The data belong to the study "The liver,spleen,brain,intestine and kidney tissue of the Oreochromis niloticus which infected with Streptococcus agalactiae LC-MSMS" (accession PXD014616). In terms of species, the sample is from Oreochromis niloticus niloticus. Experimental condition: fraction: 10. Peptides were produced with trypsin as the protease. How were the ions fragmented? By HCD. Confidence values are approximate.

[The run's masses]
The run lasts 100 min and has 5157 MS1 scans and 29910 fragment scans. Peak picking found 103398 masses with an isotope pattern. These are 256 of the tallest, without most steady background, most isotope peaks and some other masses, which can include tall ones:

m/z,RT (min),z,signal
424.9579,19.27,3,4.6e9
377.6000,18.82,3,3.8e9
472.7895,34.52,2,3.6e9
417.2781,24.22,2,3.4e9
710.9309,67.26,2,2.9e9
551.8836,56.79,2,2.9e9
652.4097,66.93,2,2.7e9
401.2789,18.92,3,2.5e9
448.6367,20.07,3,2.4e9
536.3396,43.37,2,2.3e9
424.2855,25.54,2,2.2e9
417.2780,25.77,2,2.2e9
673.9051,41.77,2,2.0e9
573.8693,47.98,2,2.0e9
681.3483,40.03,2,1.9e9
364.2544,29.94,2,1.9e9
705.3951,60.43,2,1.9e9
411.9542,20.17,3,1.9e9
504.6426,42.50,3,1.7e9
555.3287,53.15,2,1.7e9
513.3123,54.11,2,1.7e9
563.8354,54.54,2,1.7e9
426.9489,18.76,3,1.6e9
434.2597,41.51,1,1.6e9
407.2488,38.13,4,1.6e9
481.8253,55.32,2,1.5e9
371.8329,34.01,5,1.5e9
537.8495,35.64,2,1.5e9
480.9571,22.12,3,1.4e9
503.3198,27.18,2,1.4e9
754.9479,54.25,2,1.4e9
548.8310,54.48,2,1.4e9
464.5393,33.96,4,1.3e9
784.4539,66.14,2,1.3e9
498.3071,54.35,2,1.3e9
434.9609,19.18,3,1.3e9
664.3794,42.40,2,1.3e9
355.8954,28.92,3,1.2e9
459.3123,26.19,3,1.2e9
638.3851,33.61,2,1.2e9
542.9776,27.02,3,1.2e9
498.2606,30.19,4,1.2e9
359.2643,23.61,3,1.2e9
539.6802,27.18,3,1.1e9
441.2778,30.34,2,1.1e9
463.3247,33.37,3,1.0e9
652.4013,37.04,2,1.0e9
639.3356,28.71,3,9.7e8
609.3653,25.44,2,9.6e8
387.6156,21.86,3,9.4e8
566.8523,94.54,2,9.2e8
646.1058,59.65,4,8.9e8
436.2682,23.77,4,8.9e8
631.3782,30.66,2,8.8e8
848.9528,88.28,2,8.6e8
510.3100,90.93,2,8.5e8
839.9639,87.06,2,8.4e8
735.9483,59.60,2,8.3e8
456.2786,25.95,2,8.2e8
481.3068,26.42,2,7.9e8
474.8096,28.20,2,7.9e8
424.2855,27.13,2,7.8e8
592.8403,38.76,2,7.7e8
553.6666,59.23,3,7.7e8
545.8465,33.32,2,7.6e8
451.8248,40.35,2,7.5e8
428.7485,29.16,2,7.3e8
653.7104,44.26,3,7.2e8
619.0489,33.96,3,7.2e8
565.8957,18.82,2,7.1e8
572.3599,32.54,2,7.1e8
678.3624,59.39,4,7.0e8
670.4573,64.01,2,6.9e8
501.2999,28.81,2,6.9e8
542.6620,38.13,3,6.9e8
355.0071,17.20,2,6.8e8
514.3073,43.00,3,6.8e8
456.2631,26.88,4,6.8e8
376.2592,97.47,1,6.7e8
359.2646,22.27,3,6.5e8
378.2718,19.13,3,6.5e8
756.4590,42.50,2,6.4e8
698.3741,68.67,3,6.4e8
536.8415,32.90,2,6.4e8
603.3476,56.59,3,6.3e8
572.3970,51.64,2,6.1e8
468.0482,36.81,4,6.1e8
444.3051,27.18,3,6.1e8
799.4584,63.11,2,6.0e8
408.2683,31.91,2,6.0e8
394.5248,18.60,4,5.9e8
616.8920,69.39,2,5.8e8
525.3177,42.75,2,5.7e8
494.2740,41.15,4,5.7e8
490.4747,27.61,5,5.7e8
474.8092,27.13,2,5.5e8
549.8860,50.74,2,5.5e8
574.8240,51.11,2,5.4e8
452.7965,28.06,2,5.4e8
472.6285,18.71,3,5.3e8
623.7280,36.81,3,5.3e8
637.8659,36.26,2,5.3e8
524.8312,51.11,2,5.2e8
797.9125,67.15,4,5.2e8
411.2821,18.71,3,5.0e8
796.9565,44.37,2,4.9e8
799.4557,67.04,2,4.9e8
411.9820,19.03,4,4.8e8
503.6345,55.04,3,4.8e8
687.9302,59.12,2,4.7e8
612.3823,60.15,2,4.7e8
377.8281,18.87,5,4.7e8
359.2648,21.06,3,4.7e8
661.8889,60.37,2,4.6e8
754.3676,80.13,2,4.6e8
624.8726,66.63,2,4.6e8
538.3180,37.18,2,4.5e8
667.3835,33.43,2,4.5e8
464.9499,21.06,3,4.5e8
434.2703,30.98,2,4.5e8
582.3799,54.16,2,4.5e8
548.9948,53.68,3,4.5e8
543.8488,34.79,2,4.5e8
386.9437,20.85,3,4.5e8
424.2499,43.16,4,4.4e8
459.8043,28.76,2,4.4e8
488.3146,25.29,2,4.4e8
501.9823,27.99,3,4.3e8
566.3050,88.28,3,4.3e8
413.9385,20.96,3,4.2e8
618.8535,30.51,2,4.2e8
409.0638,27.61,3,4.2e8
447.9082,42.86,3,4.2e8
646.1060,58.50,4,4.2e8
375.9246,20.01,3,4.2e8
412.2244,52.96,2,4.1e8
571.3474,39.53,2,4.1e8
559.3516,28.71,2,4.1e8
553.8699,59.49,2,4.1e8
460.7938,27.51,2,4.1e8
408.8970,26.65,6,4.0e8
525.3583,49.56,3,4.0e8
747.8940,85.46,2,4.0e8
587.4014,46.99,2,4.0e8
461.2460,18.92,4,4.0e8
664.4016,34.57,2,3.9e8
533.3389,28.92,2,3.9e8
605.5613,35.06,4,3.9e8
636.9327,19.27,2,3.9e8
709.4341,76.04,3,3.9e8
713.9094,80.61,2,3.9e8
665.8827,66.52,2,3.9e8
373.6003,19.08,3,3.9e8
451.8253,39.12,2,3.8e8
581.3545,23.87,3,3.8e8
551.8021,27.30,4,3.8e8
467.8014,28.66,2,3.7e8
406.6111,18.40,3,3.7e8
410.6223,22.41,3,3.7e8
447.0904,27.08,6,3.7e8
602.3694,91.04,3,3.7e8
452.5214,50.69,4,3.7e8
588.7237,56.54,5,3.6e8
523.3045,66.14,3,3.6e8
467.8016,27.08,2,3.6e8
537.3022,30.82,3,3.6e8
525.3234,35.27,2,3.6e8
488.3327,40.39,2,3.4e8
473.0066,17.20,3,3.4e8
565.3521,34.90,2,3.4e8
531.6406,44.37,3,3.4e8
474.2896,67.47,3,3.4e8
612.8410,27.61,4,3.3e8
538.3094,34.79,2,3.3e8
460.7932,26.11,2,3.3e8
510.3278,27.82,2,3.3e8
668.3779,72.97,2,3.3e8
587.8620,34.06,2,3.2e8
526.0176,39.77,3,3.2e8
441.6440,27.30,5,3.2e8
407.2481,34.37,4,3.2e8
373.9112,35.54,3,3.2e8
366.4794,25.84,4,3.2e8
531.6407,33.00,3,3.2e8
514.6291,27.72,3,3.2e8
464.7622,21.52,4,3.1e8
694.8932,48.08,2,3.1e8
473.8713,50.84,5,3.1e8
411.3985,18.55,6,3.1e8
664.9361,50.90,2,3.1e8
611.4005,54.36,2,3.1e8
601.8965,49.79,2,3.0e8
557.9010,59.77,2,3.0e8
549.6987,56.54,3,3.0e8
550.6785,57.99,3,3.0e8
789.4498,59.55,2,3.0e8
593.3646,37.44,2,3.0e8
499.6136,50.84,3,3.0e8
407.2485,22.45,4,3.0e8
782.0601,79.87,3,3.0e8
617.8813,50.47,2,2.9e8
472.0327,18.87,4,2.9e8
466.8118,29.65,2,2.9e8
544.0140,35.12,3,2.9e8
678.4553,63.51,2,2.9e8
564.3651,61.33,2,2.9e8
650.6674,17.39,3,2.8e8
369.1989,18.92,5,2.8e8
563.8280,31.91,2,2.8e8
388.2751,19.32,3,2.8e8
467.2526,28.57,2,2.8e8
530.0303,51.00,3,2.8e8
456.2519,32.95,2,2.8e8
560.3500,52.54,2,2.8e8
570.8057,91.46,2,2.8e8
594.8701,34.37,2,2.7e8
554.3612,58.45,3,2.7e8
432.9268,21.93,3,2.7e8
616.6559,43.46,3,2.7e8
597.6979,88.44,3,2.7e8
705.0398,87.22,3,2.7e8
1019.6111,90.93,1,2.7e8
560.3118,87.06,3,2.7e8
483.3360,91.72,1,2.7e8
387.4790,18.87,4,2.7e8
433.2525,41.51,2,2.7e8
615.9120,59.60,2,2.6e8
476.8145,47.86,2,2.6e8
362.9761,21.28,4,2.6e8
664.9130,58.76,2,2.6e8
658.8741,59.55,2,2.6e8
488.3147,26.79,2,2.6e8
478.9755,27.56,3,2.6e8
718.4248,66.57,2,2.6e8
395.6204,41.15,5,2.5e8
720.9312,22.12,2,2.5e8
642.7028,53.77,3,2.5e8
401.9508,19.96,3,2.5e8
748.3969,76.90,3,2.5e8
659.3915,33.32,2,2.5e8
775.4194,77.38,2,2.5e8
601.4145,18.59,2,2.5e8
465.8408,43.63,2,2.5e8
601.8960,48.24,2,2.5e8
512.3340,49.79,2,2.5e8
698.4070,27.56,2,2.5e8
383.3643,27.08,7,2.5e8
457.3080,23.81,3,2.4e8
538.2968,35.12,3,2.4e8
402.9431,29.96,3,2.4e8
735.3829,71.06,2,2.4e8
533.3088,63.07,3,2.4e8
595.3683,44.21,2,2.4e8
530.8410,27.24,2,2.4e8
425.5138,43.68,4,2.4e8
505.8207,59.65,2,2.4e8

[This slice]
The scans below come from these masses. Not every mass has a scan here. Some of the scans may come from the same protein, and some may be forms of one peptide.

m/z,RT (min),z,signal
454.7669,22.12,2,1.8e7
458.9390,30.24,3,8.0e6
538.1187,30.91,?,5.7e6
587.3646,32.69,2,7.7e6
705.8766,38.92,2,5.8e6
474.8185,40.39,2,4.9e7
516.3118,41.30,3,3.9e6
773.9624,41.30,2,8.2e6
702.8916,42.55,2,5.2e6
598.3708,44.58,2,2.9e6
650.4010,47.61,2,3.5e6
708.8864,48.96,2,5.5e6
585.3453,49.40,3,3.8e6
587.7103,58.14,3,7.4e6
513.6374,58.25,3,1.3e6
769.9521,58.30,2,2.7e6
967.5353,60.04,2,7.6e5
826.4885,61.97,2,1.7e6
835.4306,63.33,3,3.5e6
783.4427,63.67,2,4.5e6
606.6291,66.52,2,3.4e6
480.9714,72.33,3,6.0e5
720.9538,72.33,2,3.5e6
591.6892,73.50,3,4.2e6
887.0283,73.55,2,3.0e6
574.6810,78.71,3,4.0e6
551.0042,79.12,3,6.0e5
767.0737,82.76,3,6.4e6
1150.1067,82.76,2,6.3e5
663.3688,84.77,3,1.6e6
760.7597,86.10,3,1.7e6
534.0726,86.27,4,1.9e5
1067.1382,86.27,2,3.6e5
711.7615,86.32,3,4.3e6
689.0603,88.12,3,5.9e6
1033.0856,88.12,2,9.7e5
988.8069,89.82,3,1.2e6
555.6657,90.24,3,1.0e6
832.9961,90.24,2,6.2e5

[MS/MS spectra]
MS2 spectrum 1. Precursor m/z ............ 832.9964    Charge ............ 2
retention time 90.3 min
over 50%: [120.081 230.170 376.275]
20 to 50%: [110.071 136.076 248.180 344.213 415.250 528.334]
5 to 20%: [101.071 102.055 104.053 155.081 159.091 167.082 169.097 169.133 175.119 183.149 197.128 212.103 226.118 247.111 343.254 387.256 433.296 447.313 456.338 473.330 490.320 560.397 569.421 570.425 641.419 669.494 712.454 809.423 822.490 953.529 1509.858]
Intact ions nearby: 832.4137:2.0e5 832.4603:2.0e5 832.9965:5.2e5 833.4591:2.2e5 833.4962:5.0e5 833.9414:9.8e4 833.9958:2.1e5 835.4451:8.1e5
Putative peptide: (+229.16)-NALLAMFDLAK(+229.16)
Conf.: 99%
Peak labels: imm M 104.053, imm F 120.081, tag ion 230.170, b(1) 344.213, y(1) 376.275, a(2) 387.256, b(2) 415.250, y(2) 447.313, b(3) 528.334, y(3) 560.397, b(4) 641.419, b(5) 712.454, y(5) 822.490, y(6) 953.529

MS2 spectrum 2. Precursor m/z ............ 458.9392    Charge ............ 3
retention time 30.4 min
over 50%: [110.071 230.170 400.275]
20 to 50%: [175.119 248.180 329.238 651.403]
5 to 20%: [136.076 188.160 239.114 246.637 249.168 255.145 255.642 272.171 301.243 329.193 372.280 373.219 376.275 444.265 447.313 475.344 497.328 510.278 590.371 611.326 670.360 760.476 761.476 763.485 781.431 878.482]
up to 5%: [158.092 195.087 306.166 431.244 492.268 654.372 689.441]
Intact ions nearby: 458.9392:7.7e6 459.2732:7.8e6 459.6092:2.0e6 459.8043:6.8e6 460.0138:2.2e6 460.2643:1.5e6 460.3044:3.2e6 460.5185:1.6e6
Putative peptide: (+229.16)-VAPPGLTHTPR
Conf.: 99%
Peak labels: imm H 110.071, y(1)-NH3 158.092, y(1) 175.119, tag ion 230.170, internal-TH 239.114, y(4)-H2O^2+ 246.637, y(2)-NH3 255.145, y(4)^2+ 255.642, y(2) 272.171, a(1) 301.243, y(5)^2+ 306.166, b(1) 329.238, a(2) 372.280, y(3) 373.219, b(2) 400.275, y(4)-H2O 492.268, b(3) 497.328, y(4) 510.278, y(5) 611.326, b(5) 651.403, y(7) 781.431, y(8) 878.482

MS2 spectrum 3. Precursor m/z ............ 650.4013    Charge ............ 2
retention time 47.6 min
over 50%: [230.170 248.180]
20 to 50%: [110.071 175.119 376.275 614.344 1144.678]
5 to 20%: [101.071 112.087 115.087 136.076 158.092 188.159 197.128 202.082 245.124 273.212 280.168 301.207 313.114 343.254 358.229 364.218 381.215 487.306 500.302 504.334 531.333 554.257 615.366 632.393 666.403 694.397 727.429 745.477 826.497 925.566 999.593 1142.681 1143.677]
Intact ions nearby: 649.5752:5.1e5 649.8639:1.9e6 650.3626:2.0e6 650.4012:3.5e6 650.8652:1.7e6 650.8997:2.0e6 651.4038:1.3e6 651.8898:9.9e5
Putative peptide: (+229.16)-AAQNLVVLSR
Conf.: 99%
Peak labels: imm Q 101.071, imm R-NH3 112.087, y(1)-NH3 158.092, y(1) 175.119, tag ion 230.170, y(2)-NH3 245.124, a(1) 273.212, b(1) 301.207, b(3) 500.302, b(4) 614.344, b(5) 727.429, b(6) 826.497, b(7) 925.566, y(9) 999.593

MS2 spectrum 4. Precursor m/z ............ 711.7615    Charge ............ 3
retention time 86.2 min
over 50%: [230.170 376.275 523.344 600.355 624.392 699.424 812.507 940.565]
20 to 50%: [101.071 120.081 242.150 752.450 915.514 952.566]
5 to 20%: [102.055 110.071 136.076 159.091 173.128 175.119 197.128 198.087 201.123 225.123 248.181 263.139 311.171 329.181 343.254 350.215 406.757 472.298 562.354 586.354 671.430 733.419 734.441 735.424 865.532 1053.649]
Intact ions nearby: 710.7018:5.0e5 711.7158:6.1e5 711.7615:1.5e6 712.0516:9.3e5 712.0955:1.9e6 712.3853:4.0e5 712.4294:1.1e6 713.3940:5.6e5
Putative peptide: (+229.16)-LEQVLQLQSLQTFK(+229.16)
Conf.: 99%
Peak labels: imm Q 101.071, imm E 102.055, imm F 120.081, internal-SL-CO 173.128, internal-SL 201.123, tag ion 230.170, internal-LQ 242.150, internal-LQS-H2O 311.171, internal-LQS 329.181, b(1) 343.254, y(1) 376.275, b(2) 472.298, y(2) 523.344, b(3) 600.355, y(3) 624.392, a(4) 671.430, b(4) 699.424, y(4)-H2O 734.441, y(4)-NH3 735.424, y(4) 752.450, b(5) 812.507, y(5) 865.532, b(6) 940.565, y(6) 952.566, b(7) 1053.649

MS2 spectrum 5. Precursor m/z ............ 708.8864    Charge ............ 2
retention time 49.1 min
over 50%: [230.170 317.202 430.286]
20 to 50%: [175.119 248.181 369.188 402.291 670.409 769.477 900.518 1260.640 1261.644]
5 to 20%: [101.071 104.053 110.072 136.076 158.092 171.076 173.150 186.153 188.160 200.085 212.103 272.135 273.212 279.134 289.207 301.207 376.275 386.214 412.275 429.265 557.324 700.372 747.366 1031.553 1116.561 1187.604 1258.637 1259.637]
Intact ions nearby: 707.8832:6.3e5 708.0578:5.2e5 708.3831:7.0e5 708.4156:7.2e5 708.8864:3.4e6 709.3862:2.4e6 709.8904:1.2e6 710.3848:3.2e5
Putative peptide: (+229.16)-AQQLVMMPNR
Conf.: 99%
Peak labels: imm Q 101.071, imm M 104.053, y(1)-NH3 158.092, y(1) 175.119, tag ion 230.170, y(2)-NH3 272.135, a(1) 273.212, b(1) 301.207, y(3)-NH3 369.188, y(3) 386.214, b(2) 429.265, b(3) 557.324, b(4) 670.409, precursor-NH3^2+ 700.372, y(6) 747.366, b(5) 769.477, b(6) 900.518, b(7) 1031.553, y(9) 1116.561

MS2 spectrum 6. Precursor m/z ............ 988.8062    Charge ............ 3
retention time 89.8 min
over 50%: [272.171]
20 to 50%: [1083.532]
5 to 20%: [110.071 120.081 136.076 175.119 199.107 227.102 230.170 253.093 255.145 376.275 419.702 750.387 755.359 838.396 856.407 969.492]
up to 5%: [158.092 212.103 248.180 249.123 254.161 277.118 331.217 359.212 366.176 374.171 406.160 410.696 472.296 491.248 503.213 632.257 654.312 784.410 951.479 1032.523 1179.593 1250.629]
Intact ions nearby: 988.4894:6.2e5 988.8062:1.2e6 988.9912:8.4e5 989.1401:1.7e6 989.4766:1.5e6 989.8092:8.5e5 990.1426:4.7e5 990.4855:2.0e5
Putative peptide: (+229.16)-TC(+57.02)YTTINPEFEEAFTFFIHDPR
Conf.: 99%
Peak labels: imm H 110.071, imm F 120.081, imm Y 136.076, y(1)-NH3 158.092, y(1) 175.119, internal-PE-CO 199.107, internal-NP 212.103, internal-PE 227.102, tag ion 230.170, internal-FT 249.123, internal-HD 253.093, y(2)-H2O 254.161, y(2)-NH3 255.145, y(2) 272.171, internal-EF 277.118, b(1) 331.217, internal-IHD 366.176, internal-PEF 374.171, internal-EFE 406.160, b(2) 491.248, internal-PEFE 503.213, internal-PEFEE 632.257, b(3) 654.312, b(4) 755.359, y(6) 784.410, b(5)-H2O 838.396, b(5) 856.407, b(6)-H2O 951.479, b(6) 969.492, y(8) 1032.523, b(7) 1083.532, y(9) 1179.593, y(10) 1250.629

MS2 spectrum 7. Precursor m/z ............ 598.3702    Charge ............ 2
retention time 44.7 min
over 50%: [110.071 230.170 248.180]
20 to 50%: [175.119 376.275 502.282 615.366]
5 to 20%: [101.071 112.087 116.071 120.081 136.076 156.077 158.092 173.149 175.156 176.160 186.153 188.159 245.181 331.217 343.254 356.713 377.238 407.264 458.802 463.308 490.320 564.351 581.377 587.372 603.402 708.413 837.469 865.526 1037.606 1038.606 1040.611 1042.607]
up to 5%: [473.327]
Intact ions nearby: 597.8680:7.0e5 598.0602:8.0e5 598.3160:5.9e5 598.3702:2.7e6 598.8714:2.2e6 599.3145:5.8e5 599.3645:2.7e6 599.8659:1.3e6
Putative peptide: (+229.16)-TGNIPPLVR
Conf.: 98%
Peak labels: imm R-NH3 112.087, y(1)-NH3 158.092, y(1) 175.119, tag ion 230.170, b(1) 331.217, internal-PPLV 407.264, b(3) 502.282, y(5)-NH3 564.351, y(5) 581.377, a(4) 587.372, b(4) 615.366, y(8) 865.526

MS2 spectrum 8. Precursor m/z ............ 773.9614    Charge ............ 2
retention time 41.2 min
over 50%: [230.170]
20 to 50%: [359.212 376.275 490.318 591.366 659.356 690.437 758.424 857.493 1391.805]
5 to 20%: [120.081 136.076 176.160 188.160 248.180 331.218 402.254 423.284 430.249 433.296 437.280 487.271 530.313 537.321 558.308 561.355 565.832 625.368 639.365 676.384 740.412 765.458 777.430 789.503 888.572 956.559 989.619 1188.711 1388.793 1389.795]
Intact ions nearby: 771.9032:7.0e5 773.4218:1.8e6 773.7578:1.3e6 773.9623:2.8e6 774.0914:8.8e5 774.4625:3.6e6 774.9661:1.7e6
Putative peptide: (+229.16)-EAGATVVVTGGK(+229.16)
Conf.: 99%
Peak labels: tag ion 230.170, a(1) 331.218, b(1) 359.212, y(1) 376.275, a(2) 402.254, b(2) 430.249, y(2) 433.296, b(3) 487.271, y(3) 490.318, a(4) 530.313, b(4) 558.308, y(4) 591.366, b(5) 659.356, y(5) 690.437, b(6)-H2O 740.412, b(6) 758.424, y(6) 789.503, b(7) 857.493, y(7) 888.572, b(8) 956.559, y(8) 989.619, y(11) 1188.711

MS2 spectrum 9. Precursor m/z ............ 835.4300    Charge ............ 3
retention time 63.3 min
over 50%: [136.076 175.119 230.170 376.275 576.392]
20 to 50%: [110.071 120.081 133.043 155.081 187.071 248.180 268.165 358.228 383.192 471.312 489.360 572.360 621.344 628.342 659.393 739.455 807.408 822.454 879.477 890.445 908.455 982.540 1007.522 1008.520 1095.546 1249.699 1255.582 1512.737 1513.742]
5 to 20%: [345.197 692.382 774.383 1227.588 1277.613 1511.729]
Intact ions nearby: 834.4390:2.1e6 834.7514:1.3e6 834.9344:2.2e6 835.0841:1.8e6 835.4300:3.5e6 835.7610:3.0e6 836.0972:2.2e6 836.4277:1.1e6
Putative peptide: (+229.16)-QITSYGESC(+57.02)PGLDQYSIK(+229.16)
Conf.: 99%
Peak labels: imm C(cam) 133.043, imm Y 136.076, internal-PG 155.081, internal-GE 187.071, tag ion 230.170, internal-PGL 268.165, b(1) 358.228, y(1) 376.275, internal-PGLD 383.192, b(2) 471.312, y(2) 489.360, b(3) 572.360, y(3) 576.392, b(4) 659.393, y(4) 739.455, b(5) 822.454, b(6) 879.477, y(6) 982.540, b(7) 1008.520, b(8) 1095.546, a(9) 1227.588, y(9) 1249.699, b(9) 1255.582

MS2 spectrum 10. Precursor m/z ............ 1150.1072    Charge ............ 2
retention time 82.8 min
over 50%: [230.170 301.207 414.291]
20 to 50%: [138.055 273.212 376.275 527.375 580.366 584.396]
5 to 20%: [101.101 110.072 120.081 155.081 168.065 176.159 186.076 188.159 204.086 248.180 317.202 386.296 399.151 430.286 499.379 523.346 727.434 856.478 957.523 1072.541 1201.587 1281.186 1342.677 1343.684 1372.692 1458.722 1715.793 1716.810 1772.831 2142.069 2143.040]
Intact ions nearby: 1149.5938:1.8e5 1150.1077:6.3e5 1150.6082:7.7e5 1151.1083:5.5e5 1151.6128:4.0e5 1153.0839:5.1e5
Putative peptide: (+229.16)-ALLGPC(+57.02)SGLEDTEFGFK(+229.16)
Conf.: 99%
Peak labels: imm F 120.081, internal-GP 155.081, tag ion 230.170, a(1) 273.212, b(1) 301.207, y(1) 376.275, a(2) 386.296, b(2) 414.291, a(3) 499.379, y(2) 523.346, b(3) 527.375, y(3) 580.366, b(4) 584.396, y(4) 727.434, y(5) 856.478, y(6) 957.523, y(7) 1072.541, y(8) 1201.587, b(11) 1342.677, b(11) isotope 1343.684, y(11) 1458.722, y(14) 1772.831

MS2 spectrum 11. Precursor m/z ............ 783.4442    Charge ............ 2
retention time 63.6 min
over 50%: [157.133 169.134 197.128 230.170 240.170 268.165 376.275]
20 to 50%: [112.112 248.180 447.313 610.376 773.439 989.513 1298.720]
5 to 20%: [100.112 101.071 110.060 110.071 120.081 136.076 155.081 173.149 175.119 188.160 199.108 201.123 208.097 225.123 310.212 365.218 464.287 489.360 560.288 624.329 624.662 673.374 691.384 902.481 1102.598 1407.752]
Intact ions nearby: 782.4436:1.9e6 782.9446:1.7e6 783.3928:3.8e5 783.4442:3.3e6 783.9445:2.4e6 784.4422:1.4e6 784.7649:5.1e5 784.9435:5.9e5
Putative peptide: (+229.16)-SNELWSEIK(+229.16) at M+2
Conf.: 60%
Not ruled out: none of these, probability 40%
Peak labels: tag ion 230.170, y(1) 376.275, y(2) 489.360, b(3) 560.288, b(4) 673.374, precursor-H2O^2+ 773.439

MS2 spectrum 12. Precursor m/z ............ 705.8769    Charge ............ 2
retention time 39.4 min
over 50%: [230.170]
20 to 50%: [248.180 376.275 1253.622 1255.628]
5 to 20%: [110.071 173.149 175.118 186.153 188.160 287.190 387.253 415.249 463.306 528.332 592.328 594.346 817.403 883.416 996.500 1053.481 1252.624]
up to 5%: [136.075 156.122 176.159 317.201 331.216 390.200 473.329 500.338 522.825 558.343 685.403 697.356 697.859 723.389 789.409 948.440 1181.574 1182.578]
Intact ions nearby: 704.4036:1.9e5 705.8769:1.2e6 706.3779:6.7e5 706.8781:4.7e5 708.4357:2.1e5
Putative peptide: (+229.16)-GQLC(+57.02)EMSK(+229.16)
Conf.: 99%
Peak labels: tag ion 230.170, b(1) 287.190, y(1) 376.275, a(2) 387.253, b(2) 415.249, y(2) 463.306, a(3) 500.338, b(3) 528.332, y(3) 594.346, precursor-NH3^2+ 697.356, precursor-NH3^2+ isotope 697.859, y(4) 723.389, a(5) 789.409, b(5) 817.403, y(5) 883.416, b(6) 948.440, y(6) 996.500

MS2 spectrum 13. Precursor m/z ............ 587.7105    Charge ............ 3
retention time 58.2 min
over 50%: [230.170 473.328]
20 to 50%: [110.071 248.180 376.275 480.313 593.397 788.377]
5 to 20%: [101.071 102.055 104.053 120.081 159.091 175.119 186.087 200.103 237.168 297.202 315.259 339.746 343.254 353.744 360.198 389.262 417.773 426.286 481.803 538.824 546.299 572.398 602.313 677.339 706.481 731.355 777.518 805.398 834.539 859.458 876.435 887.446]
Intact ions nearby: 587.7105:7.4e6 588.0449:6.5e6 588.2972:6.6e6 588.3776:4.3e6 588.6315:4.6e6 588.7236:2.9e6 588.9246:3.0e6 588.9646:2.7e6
Putative peptide: (+229.16)-IHLLAGQNLVPK(+229.16)
Conf.: 99%
Peak labels: imm Q 101.071, imm H 110.071, internal-GQ 186.087, tag ion 230.170, y(2)^2+ 237.168, b(3)^2+ 297.202, a(1) 315.259, b(1) 343.254, b(4)^2+ 353.744, y(1) 376.275, b(5)^2+ 389.262, b(6)^2+ 417.773, y(2) 473.328, b(2) 480.313, b(7)^2+ 481.803, b(8)^2+ 538.824, y(3) 572.398, b(3) 593.397, b(4) 706.481, b(5) 777.518, b(6) 834.539

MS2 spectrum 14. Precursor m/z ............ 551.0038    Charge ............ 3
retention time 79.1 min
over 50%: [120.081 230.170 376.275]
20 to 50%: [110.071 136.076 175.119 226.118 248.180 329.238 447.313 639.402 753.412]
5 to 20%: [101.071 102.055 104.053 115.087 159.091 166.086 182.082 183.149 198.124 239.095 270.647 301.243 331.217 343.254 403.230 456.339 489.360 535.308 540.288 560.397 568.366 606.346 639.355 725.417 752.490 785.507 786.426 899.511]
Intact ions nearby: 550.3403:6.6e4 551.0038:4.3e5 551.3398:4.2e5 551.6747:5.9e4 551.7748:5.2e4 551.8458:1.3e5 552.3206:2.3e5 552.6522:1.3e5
Putative peptide: (+229.16)-VPAAALLFVHIDR
Conf.: 99%
Peak labels: imm H 110.071, imm F 120.081, y(1) 175.119, tag ion 230.170, y(4)^2+ 270.647, a(1) 301.243, b(1) 329.238, y(3) 403.230, y(4) 540.288, b(4) 568.366, y(5) 639.355, b(5) 639.402, b(6) 752.490, y(6) 786.426, y(7) 899.511

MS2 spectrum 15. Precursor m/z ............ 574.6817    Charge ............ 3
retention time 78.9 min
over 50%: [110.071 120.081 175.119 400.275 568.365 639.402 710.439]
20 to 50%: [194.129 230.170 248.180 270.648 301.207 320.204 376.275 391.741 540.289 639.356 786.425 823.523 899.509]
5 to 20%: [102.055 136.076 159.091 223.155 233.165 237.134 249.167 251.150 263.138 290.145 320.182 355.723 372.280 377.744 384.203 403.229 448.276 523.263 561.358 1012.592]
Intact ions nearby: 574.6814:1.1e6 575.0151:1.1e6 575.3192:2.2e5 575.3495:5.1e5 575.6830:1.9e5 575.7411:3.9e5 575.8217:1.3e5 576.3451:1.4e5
Compared with scan 14, this peptide measures about 71.03 Da heavier. Recurring here: that scan's y(1), y(3), y(4), y(4)^2+, y(5), y(6) and y(7). Shifted by that mass: scan 14's b(1) to 400.275 (b(2) here), b(4) to 639.402 (b(5) here), b(5) to 710.439 (b(6) here), b(6) to 823.523 (b(7) here).
Putative peptide: (+229.16)-AVPAAALLFVHIDR
Conf.: 99%
Peak labels: imm H 110.071, imm F 120.081, y(1) 175.119, internal-HI-CO 223.155, tag ion 230.170, internal-VH 237.134, internal-HI 251.150, y(4)^2+ 270.648, y(2) 290.145, b(1) 301.207, y(5)^2+ 320.182, a(2) 372.280, internal-FVH 384.203, b(2) 400.275, y(3) 403.229, y(4)-NH3 523.263, y(4) 540.289, b(4) 568.365, y(5) 639.356, b(5) 639.402, b(6) 710.439, y(6) 786.425, b(7) 823.523, y(7) 899.509, y(8) 1012.592

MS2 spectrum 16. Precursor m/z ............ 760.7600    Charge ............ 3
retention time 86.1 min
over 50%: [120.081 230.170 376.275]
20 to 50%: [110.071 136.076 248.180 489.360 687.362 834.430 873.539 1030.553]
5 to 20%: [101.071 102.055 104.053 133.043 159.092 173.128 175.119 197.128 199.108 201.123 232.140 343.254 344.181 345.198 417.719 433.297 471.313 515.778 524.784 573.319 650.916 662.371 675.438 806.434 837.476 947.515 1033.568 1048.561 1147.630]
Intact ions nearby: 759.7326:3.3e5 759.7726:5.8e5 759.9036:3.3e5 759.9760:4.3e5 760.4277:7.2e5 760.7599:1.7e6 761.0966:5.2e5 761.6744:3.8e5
Putative peptide: (+229.16)-NTQNFLTVVC(+57.02)PTWLK(+229.16) at M+1
Conf.: 99%
Peak labels: imm Q 101.071, imm F 120.081, imm C(cam) 133.043, imm W 159.092, internal-TV-CO 173.128, internal-PT 199.108, internal-TV 201.123, tag ion 230.170, y(1) 376.275, y(2) 489.360, b(3) 573.319, y(3) 675.438, b(4) 687.362, a(5) 806.434, b(5) 834.430, y(5) 873.539, b(6) 947.515, b(7)-H2O 1030.553, y(6) 1033.568, b(7) 1048.561, b(8) 1147.630

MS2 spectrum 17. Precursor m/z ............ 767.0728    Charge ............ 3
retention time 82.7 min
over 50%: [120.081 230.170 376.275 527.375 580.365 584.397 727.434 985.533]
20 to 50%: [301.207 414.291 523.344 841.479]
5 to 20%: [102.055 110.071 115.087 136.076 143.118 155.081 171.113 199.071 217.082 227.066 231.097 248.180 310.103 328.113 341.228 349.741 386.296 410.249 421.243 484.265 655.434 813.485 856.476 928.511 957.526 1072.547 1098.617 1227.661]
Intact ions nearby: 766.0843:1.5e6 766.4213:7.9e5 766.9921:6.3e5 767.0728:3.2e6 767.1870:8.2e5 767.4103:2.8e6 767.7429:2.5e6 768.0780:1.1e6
The same neutral mass as scan 10, at another charge and at about the same time. The peaks in common include scan 10's b(4), y(1), y(2), y(3), y(4), y(5), y(6) and y(7).
Putative peptide: (+229.16)-ALLGPC(+57.02)SGLEDTEFGFK(+229.16)
Conf.: 99%
Peak labels: imm E 102.055, imm F 120.081, internal-LG-CO 143.118, internal-GP 155.081, internal-LG 171.113, internal-DT-H2O 199.071, internal-DT 217.082, tag ion 230.170, internal-TE 231.097, b(1) 301.207, y(1) 376.275, a(2) 386.296, b(2) 414.291, y(2) 523.344, b(3) 527.375, y(3) 580.365, b(4) 584.397, y(4) 727.434, a(6) 813.485, b(6) 841.479, y(5) 856.476, b(7) 928.511, y(6) 957.526, b(8) 985.533, y(7) 1072.547, b(9) 1098.617, b(10) 1227.661

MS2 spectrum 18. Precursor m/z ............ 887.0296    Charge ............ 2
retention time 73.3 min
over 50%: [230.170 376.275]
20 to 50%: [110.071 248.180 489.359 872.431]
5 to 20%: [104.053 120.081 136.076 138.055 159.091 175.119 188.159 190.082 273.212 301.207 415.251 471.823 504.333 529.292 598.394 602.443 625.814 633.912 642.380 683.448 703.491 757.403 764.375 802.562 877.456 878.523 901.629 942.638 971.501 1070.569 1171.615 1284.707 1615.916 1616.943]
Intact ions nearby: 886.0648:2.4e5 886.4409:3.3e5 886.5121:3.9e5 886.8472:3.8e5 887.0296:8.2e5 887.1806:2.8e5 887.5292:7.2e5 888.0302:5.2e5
Putative peptide: (+229.16)-ANNLDDVVTIIK(+229.16)
Conf.: 99%
Peak labels: tag ion 230.170, a(1) 273.212, b(1) 301.207, y(1) 376.275, b(2) 415.251, y(2) 489.359, b(3) 529.292, y(3) 602.443, b(4) 642.380, y(4) 703.491, b(5) 757.403, y(5) 802.562, b(6) 872.431, precursor-NH3^2+ 878.523, y(6) 901.629, b(7) 971.501, b(8) 1070.569, b(9) 1171.615, b(10) 1284.707

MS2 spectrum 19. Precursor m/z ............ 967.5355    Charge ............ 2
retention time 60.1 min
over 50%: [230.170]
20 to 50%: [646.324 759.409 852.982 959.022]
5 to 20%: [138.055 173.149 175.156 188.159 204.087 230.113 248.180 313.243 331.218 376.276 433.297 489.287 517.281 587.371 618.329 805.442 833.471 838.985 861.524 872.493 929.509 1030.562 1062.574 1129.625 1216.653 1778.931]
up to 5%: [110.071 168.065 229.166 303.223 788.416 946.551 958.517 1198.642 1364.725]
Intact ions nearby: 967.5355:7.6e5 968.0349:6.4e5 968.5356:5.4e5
Putative peptide: (+229.16)-TGEEIIGTVSMK(+229.16)PN
Conf.: 99%
Peak labels: y(2) 230.113, tag ion 230.170, a(1) 303.223, b(1) 331.218, a(3) 489.287, b(3) 517.281, y(3) 587.371, a(4) 618.329, b(4) 646.324, b(5) 759.409, y(5)-NH3 788.416, y(5) 805.442, b(12)^2+ 852.982, b(6) 872.493, b(7) 929.509, precursor-H2O^2+ 958.517, precursor-NH3^2+ 959.022, b(8) 1030.562, y(8) 1062.574, b(9) 1129.625, b(10)-H2O 1198.642, b(10) 1216.653

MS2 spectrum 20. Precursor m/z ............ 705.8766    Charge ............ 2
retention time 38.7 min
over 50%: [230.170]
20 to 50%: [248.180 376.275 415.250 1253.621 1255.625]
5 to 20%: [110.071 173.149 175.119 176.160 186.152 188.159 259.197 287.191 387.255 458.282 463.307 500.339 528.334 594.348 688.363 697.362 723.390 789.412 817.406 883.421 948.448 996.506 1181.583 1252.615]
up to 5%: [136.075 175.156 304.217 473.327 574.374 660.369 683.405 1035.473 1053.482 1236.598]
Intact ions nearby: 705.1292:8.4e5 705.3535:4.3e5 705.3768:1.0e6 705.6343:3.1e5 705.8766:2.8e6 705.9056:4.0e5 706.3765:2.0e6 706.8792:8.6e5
Same precursor as scan 12. Shared peaks include scan 12's b(5), b(6), y(1), y(2), y(3), y(4), y(5) and y(6).
Putative peptide: (+229.16)-GQLC(+57.02)EMSK(+229.16)
Conf.: 99%
Peak labels: tag ion 230.170, a(1) 259.197, b(1) 287.191, y(1) 376.275, a(2) 387.255, b(2) 415.250, y(2) 463.307, a(3) 500.339, b(3) 528.334, y(3) 594.348, a(4) 660.369, b(4) 688.363, precursor-NH3^2+ 697.362, y(4) 723.390, a(5) 789.412, b(5) 817.406, y(5) 883.421, b(6) 948.448, y(6) 996.506, b(7) 1035.473

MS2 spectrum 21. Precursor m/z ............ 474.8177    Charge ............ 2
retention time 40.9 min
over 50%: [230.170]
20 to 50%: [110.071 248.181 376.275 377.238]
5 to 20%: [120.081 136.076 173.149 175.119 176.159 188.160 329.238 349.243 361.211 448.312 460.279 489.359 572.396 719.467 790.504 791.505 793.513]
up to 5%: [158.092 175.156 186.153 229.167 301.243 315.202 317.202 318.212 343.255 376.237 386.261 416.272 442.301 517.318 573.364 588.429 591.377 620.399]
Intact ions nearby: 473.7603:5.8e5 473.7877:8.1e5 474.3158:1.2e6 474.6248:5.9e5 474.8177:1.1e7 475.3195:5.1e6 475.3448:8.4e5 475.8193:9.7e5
Putative peptide: no confident match

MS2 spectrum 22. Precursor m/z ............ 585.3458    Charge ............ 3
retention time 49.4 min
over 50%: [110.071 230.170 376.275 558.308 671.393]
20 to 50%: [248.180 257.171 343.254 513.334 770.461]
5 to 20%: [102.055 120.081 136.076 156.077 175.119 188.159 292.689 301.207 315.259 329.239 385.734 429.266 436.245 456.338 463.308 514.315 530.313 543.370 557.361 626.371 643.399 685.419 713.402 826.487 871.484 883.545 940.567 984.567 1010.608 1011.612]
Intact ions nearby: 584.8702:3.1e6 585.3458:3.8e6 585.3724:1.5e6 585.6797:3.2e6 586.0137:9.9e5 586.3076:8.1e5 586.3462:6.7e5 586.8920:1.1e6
Putative peptide: (+229.16)-AGAELVLGETAHK(+229.16)
Conf.: 99%
Peak labels: imm E 102.055, imm H 110.071, tag ion 230.170, y(2)^2+ 257.171, y(3)^2+ 292.689, b(1) 301.207, y(1) 376.275, b(3) 429.266, y(6)^2+ 436.245, y(2) 513.334, a(4) 530.313, b(4) 558.308, a(5) 643.399, b(5) 671.393, y(4) 685.419, b(6) 770.461, y(6) 871.484, b(7) 883.545, b(8) 940.567, y(7) 984.567

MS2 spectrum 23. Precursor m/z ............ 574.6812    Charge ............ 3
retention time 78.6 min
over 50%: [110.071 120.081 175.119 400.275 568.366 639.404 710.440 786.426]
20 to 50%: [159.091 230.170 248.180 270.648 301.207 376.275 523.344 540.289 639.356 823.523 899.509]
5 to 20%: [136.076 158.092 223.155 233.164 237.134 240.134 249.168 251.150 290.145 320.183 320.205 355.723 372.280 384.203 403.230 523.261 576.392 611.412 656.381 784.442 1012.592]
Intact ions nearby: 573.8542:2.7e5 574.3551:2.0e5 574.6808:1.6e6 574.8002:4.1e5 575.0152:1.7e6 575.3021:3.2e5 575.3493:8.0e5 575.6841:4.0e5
Same precursor as scan 15 and at about the same time. Recurring here: scan 15's y(3), y(4), y(4)^2+, y(5), y(5)^2+, y(6), y(7) and y(8).
Putative peptide: (+229.16)-AVPAAALLFVHIDR
Conf.: 99%
Peak labels: imm H 110.071, imm F 120.081, y(1)-NH3 158.092, y(1) 175.119, internal-HI-CO 223.155, tag ion 230.170, internal-VH 237.134, internal-PAA 240.134, internal-HI 251.150, y(4)^2+ 270.648, y(2) 290.145, b(1) 301.207, y(5)^2+ 320.183, a(2) 372.280, internal-FVH 384.203, b(2) 400.275, y(3) 403.230, y(4)-NH3 523.261, y(4) 540.289, b(4) 568.366, a(5) 611.412, y(5) 639.356, b(5) 639.404, b(6) 710.440, y(6) 786.426, b(7) 823.523, y(7) 899.509, y(8) 1012.592

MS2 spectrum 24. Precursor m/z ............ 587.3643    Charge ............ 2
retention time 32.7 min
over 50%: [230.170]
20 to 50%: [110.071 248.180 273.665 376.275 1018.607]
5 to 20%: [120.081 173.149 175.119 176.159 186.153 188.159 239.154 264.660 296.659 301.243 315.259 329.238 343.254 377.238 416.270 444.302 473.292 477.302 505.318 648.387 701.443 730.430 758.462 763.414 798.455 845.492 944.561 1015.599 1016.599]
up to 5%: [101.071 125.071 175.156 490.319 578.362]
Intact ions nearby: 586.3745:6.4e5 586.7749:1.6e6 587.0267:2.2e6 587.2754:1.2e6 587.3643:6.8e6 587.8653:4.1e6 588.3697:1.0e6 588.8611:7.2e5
Putative peptide: (+229.16)-VSGPVEK(+229.16)
Conf.: 98%
Peak labels: tag ion 230.170, a(1) 301.243, b(1) 329.238, y(1) 376.275, b(2) 416.270, b(3) 473.292, y(2) 505.318, precursor-H2O^2+ 578.362, y(4) 701.443, y(5) 758.462, b(6) 798.455, y(6) 845.492

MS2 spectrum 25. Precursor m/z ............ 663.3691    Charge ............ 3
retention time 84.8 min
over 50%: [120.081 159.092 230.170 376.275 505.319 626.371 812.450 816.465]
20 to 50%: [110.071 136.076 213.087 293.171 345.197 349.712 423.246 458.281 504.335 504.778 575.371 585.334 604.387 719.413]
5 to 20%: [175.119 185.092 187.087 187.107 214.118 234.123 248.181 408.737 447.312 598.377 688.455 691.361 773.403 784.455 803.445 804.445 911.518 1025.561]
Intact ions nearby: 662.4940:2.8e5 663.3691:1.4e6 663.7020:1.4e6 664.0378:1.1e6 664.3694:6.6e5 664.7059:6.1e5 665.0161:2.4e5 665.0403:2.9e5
Putative peptide: (+229.16)-DLPAWVNFPDVEK(+229.16)
Conf.: 99%
Peak labels: imm F 120.081, imm W 159.092, internal-PD-CO 185.092, internal-PD 213.087, internal-VN 214.118, tag ion 230.170, b(1) 345.197, y(1) 376.275, y(5)^2+ 408.737, b(2) 458.281, y(2) 505.319, a(4) 598.377, y(3) 604.387, b(4) 626.371, y(4) 719.413, a(5) 784.455, b(5) 812.450, y(5) 816.465, b(6) 911.518, b(7) 1025.561
Further peaks fit a co-eluting peptide: (+229.16)-AFHIFYYMIAGAK(+229.16), 3+, precursor 664.04. Ions: y(2) 447.312, y(3) 504.335, y(4) 575.371, b(3) 585.334, y(5) 688.455

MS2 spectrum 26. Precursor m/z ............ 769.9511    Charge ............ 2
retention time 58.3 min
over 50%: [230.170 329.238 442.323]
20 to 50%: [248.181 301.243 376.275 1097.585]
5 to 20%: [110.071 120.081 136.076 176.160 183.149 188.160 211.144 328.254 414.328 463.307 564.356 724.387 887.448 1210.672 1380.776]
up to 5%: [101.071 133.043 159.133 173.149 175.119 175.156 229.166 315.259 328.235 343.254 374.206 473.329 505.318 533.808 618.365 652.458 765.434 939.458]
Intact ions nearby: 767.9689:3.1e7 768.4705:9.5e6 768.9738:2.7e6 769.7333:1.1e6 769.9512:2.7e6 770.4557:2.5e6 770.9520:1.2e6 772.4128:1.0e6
Putative peptide: (+229.16)-VIPIYC(+57.02)TSK(+229.16)
Conf.: 99%
Peak labels: imm C(cam) 133.043, imm Y 136.076, internal-IP-CO 183.149, internal-IP 211.144, tag ion 230.170, a(1) 301.243, b(1) 329.238, internal-PIY 374.206, y(1) 376.275, a(2) 414.328, b(2) 442.323, y(2) 463.307, y(3) 564.356, b(4) 652.458, y(4) 724.387, y(5) 887.448, y(7) 1097.585, y(8) 1210.672

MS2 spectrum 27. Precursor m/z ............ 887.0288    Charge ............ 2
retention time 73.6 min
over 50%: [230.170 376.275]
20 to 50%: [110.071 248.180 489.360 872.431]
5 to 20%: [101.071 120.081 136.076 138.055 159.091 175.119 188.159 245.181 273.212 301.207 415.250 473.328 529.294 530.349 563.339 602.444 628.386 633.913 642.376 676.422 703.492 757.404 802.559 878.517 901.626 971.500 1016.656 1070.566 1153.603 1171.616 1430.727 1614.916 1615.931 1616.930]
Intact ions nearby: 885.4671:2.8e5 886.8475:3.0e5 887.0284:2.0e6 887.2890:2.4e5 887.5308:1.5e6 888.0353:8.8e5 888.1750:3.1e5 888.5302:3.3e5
The same precursor as scan 18 and at about the same time. Shared peaks include scan 18's b(8), b(9), y(1), y(2), y(3), y(4), y(5) and y(6).
Putative peptide: (+229.16)-ANNLDDVVTIIK(+229.16)
Conf.: 99%
Peak labels: tag ion 230.170, a(1) 273.212, b(1) 301.207, y(1) 376.275, b(2) 415.250, y(2) 489.360, b(3) 529.294, y(3) 602.444, b(4) 642.376, y(4) 703.492, b(5) 757.404, y(5) 802.559, b(6) 872.431, precursor-NH3^2+ 878.517, y(6) 901.626, b(7) 971.500, y(7) 1016.656, b(8) 1070.566, b(9)-H2O 1153.603, b(9) 1171.616

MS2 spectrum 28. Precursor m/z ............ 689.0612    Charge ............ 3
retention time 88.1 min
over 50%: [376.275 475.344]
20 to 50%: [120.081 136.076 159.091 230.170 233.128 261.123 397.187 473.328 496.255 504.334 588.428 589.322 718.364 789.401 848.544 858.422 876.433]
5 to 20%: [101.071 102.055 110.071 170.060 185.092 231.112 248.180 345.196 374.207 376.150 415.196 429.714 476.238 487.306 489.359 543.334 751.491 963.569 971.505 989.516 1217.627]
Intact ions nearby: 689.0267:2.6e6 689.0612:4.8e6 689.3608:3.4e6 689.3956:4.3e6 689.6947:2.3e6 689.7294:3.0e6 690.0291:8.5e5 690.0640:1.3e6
Putative peptide: (+229.16)-DMLEASILDPYLVK(+229.16)
Conf.: 99%
Peak labels: imm E 102.055, imm Y 136.076, tag ion 230.170, internal-PY-CO 233.128, internal-PY 261.123, b(1) 345.196, internal-PYL 374.207, internal-DPY 376.150, y(1) 376.275, y(2) 475.344, b(2) 476.238, y(3) 588.428, b(3) 589.322, b(4) 718.364, y(4) 751.491, b(5) 789.401, y(5) 848.544, b(6)-H2O 858.422, b(6) 876.433, y(6) 963.569, b(7)-H2O 971.505, b(7) 989.516, b(9) 1217.627

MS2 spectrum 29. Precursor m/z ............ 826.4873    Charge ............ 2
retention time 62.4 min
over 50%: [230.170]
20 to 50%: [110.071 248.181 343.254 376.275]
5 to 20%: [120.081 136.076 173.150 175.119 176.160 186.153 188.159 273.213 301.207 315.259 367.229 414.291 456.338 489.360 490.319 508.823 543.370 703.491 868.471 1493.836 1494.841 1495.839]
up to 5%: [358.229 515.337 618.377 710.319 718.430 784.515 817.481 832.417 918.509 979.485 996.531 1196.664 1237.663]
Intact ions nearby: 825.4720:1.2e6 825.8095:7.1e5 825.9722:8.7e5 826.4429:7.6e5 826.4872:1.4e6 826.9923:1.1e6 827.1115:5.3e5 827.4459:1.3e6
Putative peptide: (+229.16)-LLSLQSYQNK(+229.16)
Conf.: 99%
Peak labels: imm Y 136.076, tag ion 230.170, a(1) 315.259, b(1) 343.254, y(1) 376.275, b(2) 456.338, y(2) 490.319, b(3) 543.370, y(3) 618.377, b(5) 784.515, precursor-H2O^2+ 817.481, y(5) 868.471, y(6) 996.531

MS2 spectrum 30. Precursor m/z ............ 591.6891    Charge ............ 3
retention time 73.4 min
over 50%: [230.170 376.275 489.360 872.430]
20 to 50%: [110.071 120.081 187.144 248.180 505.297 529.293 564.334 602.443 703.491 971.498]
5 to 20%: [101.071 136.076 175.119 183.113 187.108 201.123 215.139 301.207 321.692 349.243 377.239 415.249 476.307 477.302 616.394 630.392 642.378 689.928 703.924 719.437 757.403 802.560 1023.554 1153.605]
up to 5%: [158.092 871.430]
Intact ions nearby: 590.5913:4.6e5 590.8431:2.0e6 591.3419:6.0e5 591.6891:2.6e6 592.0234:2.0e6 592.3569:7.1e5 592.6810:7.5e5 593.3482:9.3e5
The same neutral mass as scan 18, at another charge and at about the same time. Shared peaks include that scan's b(5), b(6), b(7), y(1), y(2), y(3), y(4) and y(5).
Putative peptide: (+229.16)-ANNLDDVVTIIK(+229.16)
Conf.: 99%
Peak labels: internal-VT-H2O 183.113, internal-TI-CO 187.144, internal-VT 201.123, internal-TI 215.139, tag ion 230.170, b(1) 301.207, y(1) 376.275, b(2) 415.249, y(2) 489.360, b(3) 529.293, y(3) 602.443, b(4) 642.378, y(4) 703.491, b(5) 757.403, y(5) 802.560, b(6) 872.430, b(7) 971.498, b(9)-H2O 1153.605

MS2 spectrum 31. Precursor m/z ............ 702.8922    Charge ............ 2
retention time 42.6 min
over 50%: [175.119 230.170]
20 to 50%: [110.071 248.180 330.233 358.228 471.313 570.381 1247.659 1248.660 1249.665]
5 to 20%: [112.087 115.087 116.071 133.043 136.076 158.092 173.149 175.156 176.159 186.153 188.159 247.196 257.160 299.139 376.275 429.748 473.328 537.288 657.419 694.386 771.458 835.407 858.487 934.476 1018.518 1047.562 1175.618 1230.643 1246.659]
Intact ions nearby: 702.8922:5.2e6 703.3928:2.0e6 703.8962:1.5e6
Putative peptide: (+229.16)-QLVSNSC(+57.02)LVR
Conf.: 99%
Peak labels: imm R-NH3 112.087, imm C(cam) 133.043, y(1)-NH3 158.092, y(1) 175.119, tag ion 230.170, y(2)-NH3 257.160, a(1) 330.233, b(1) 358.228, b(2) 471.313, b(3) 570.381, b(4) 657.419, precursor-NH3^2+ 694.386, b(5) 771.458, y(7) 835.407, b(6) 858.487, y(8) 934.476, b(7) 1018.518, y(9) 1047.562

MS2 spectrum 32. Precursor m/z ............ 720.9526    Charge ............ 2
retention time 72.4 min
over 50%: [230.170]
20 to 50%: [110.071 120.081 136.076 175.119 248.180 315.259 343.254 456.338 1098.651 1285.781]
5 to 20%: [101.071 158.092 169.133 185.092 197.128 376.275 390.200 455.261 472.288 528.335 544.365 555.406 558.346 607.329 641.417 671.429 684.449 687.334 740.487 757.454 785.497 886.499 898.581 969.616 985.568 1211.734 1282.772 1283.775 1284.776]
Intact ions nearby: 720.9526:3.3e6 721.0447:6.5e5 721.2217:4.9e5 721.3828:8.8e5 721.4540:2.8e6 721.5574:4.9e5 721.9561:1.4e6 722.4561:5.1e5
Putative peptide: (+229.16)-LLVETIAPSIR
Conf.: 99%
Peak labels: y(1)-NH3 158.092, y(1) 175.119, tag ion 230.170, a(1) 315.259, b(1) 343.254, y(4)-NH3 455.261, b(2) 456.338, y(4) 472.288, b(3) 555.406, b(4) 684.449, y(7) 757.454, b(5) 785.497, y(8) 886.499, b(6) 898.581, b(7) 969.616, y(9) 985.568, y(10) 1098.651

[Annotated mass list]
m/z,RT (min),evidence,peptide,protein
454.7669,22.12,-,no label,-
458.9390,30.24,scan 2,(+229.16)-VAPPGLTHTPR,atp1b1b
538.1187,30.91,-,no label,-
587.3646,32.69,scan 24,(+229.16)-VSGPVEK(+229.16),cse1l
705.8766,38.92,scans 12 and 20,(+229.16)-GQLC(+57.02)EMSK(+229.16),PRMT1
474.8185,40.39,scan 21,no label,-
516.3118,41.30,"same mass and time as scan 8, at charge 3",(+229.16)-EAGATVVVTGGK(+229.16),CCT8
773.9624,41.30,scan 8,(+229.16)-EAGATVVVTGGK(+229.16),CCT8
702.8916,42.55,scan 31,(+229.16)-QLVSNSC(+57.02)LVR,PRMT1
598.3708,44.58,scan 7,(+229.16)-TGNIPPLVR,cse1l
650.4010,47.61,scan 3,(+229.16)-AAQNLVVLSR,UNC45A
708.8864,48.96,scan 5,(+229.16)-AQQLVMMPNR,GSPT1
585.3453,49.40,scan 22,(+229.16)-AGAELVLGETAHK(+229.16),esyt1b
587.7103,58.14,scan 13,(+229.16)-IHLLAGQNLVPK(+229.16),esyt1b
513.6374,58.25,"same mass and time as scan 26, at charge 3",(+229.16)-VIPIYC(+57.02)TSK(+229.16),atp1b1b
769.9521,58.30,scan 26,(+229.16)-VIPIYC(+57.02)TSK(+229.16),atp1b1b
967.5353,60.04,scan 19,(+229.16)-TGEEIIGTVSMK(+229.16)PN,PRMT1
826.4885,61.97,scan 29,(+229.16)-LLSLQSYQNK(+229.16),esyt1b
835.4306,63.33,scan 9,(+229.16)-QITSYGESC(+57.02)PGLDQYSIK(+229.16),CCT8
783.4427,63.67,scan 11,(+229.16)-SNELWSEIK(+229.16) at M+2 (uncertain),"cse1l, if the peptide is right"
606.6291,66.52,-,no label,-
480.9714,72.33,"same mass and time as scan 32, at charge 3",(+229.16)-LLVETIAPSIR,esyt1b
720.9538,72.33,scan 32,(+229.16)-LLVETIAPSIR,esyt1b
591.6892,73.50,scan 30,(+229.16)-ANNLDDVVTIIK(+229.16),PRMT1
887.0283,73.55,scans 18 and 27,(+229.16)-ANNLDDVVTIIK(+229.16),PRMT1
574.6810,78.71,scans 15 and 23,(+229.16)-AVPAAALLFVHIDR,esyt1b
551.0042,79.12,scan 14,(+229.16)-VPAAALLFVHIDR,esyt1b
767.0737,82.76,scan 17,(+229.16)-ALLGPC(+57.02)SGLEDTEFGFK(+229.16),atp1b1b
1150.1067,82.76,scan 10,(+229.16)-ALLGPC(+57.02)SGLEDTEFGFK(+229.16),atp1b1b
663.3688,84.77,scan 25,(+229.16)-DLPAWVNFPDVEK(+229.16),esyt1b
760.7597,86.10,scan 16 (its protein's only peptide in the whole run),(+229.16)-NTQNFLTVVC(+57.02)PTWLK(+229.16) at M+1,Major histocompatibility complex class I-related gene protein (A0A669EU96) (rests on one peptide)
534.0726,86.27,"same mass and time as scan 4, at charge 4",(+229.16)-LEQVLQLQSLQTFK(+229.16),esyt1b
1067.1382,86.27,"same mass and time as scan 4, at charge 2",(+229.16)-LEQVLQLQSLQTFK(+229.16),esyt1b
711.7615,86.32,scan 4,(+229.16)-LEQVLQLQSLQTFK(+229.16),esyt1b
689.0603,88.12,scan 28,(+229.16)-DMLEASILDPYLVK(+229.16),CCT8
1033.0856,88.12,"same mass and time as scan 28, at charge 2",(+229.16)-DMLEASILDPYLVK(+229.16),CCT8
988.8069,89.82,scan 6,(+229.16)-TC(+57.02)YTTINPEFEEAFTFFIHDPR,esyt1b
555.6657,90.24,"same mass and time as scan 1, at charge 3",(+229.16)-NALLAMFDLAK(+229.16),UNC45A
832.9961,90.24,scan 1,(+229.16)-NALLAMFDLAK(+229.16),UNC45A

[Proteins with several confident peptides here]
- Scans 1 and 3: 2 peptides of Unc-45 myosin chaperone A (UNC45A, A0A669C8C4). These scans cover residues 168-177 and 563-573 of its 952 residues.
- Scans 2, 10, 17 and 26: 3 peptides of Sodium/potassium-transporting ATPase subunit beta (atp1b1b, A0A669B0P0). These scans cover residues 71-81, 153-169 and 208-216 of its 302 residues.
- Scans 4, 6, 13, 14, 15, 22, 23, 25, 29 and 32: 9 peptides of Extended synaptotagmin-like protein 1b (esyt1b, A0A669E2W4). These scans cover residues 117-129, 151-161, 505-526, 622-633, 1068-1077, 1356-1369, 1372-1385 and 1400-1412 of its 1644 residues.
- Scans 7 and 24: 2 peptides of Exportin-2 (cse1l, Q8AY73). These scans cover residues 698-706 and 833-839 of its 971 residues. Scan 11 may belong here too.
- Scans 8, 9 and 28: 3 peptides of T-complex protein 1 subunit theta (CCT8, I3JB44). These scans cover residues 285-296, 422-439 and 491-504 of its 558 residues.
- Scans 12, 18, 19, 20, 27, 30 and 31: 4 peptides of type I protein arginine methyltransferase (PRMT1, A0A669F0F6). These scans cover residues 112-123, 224-233, 307-320 and 337-344 of its 434 residues.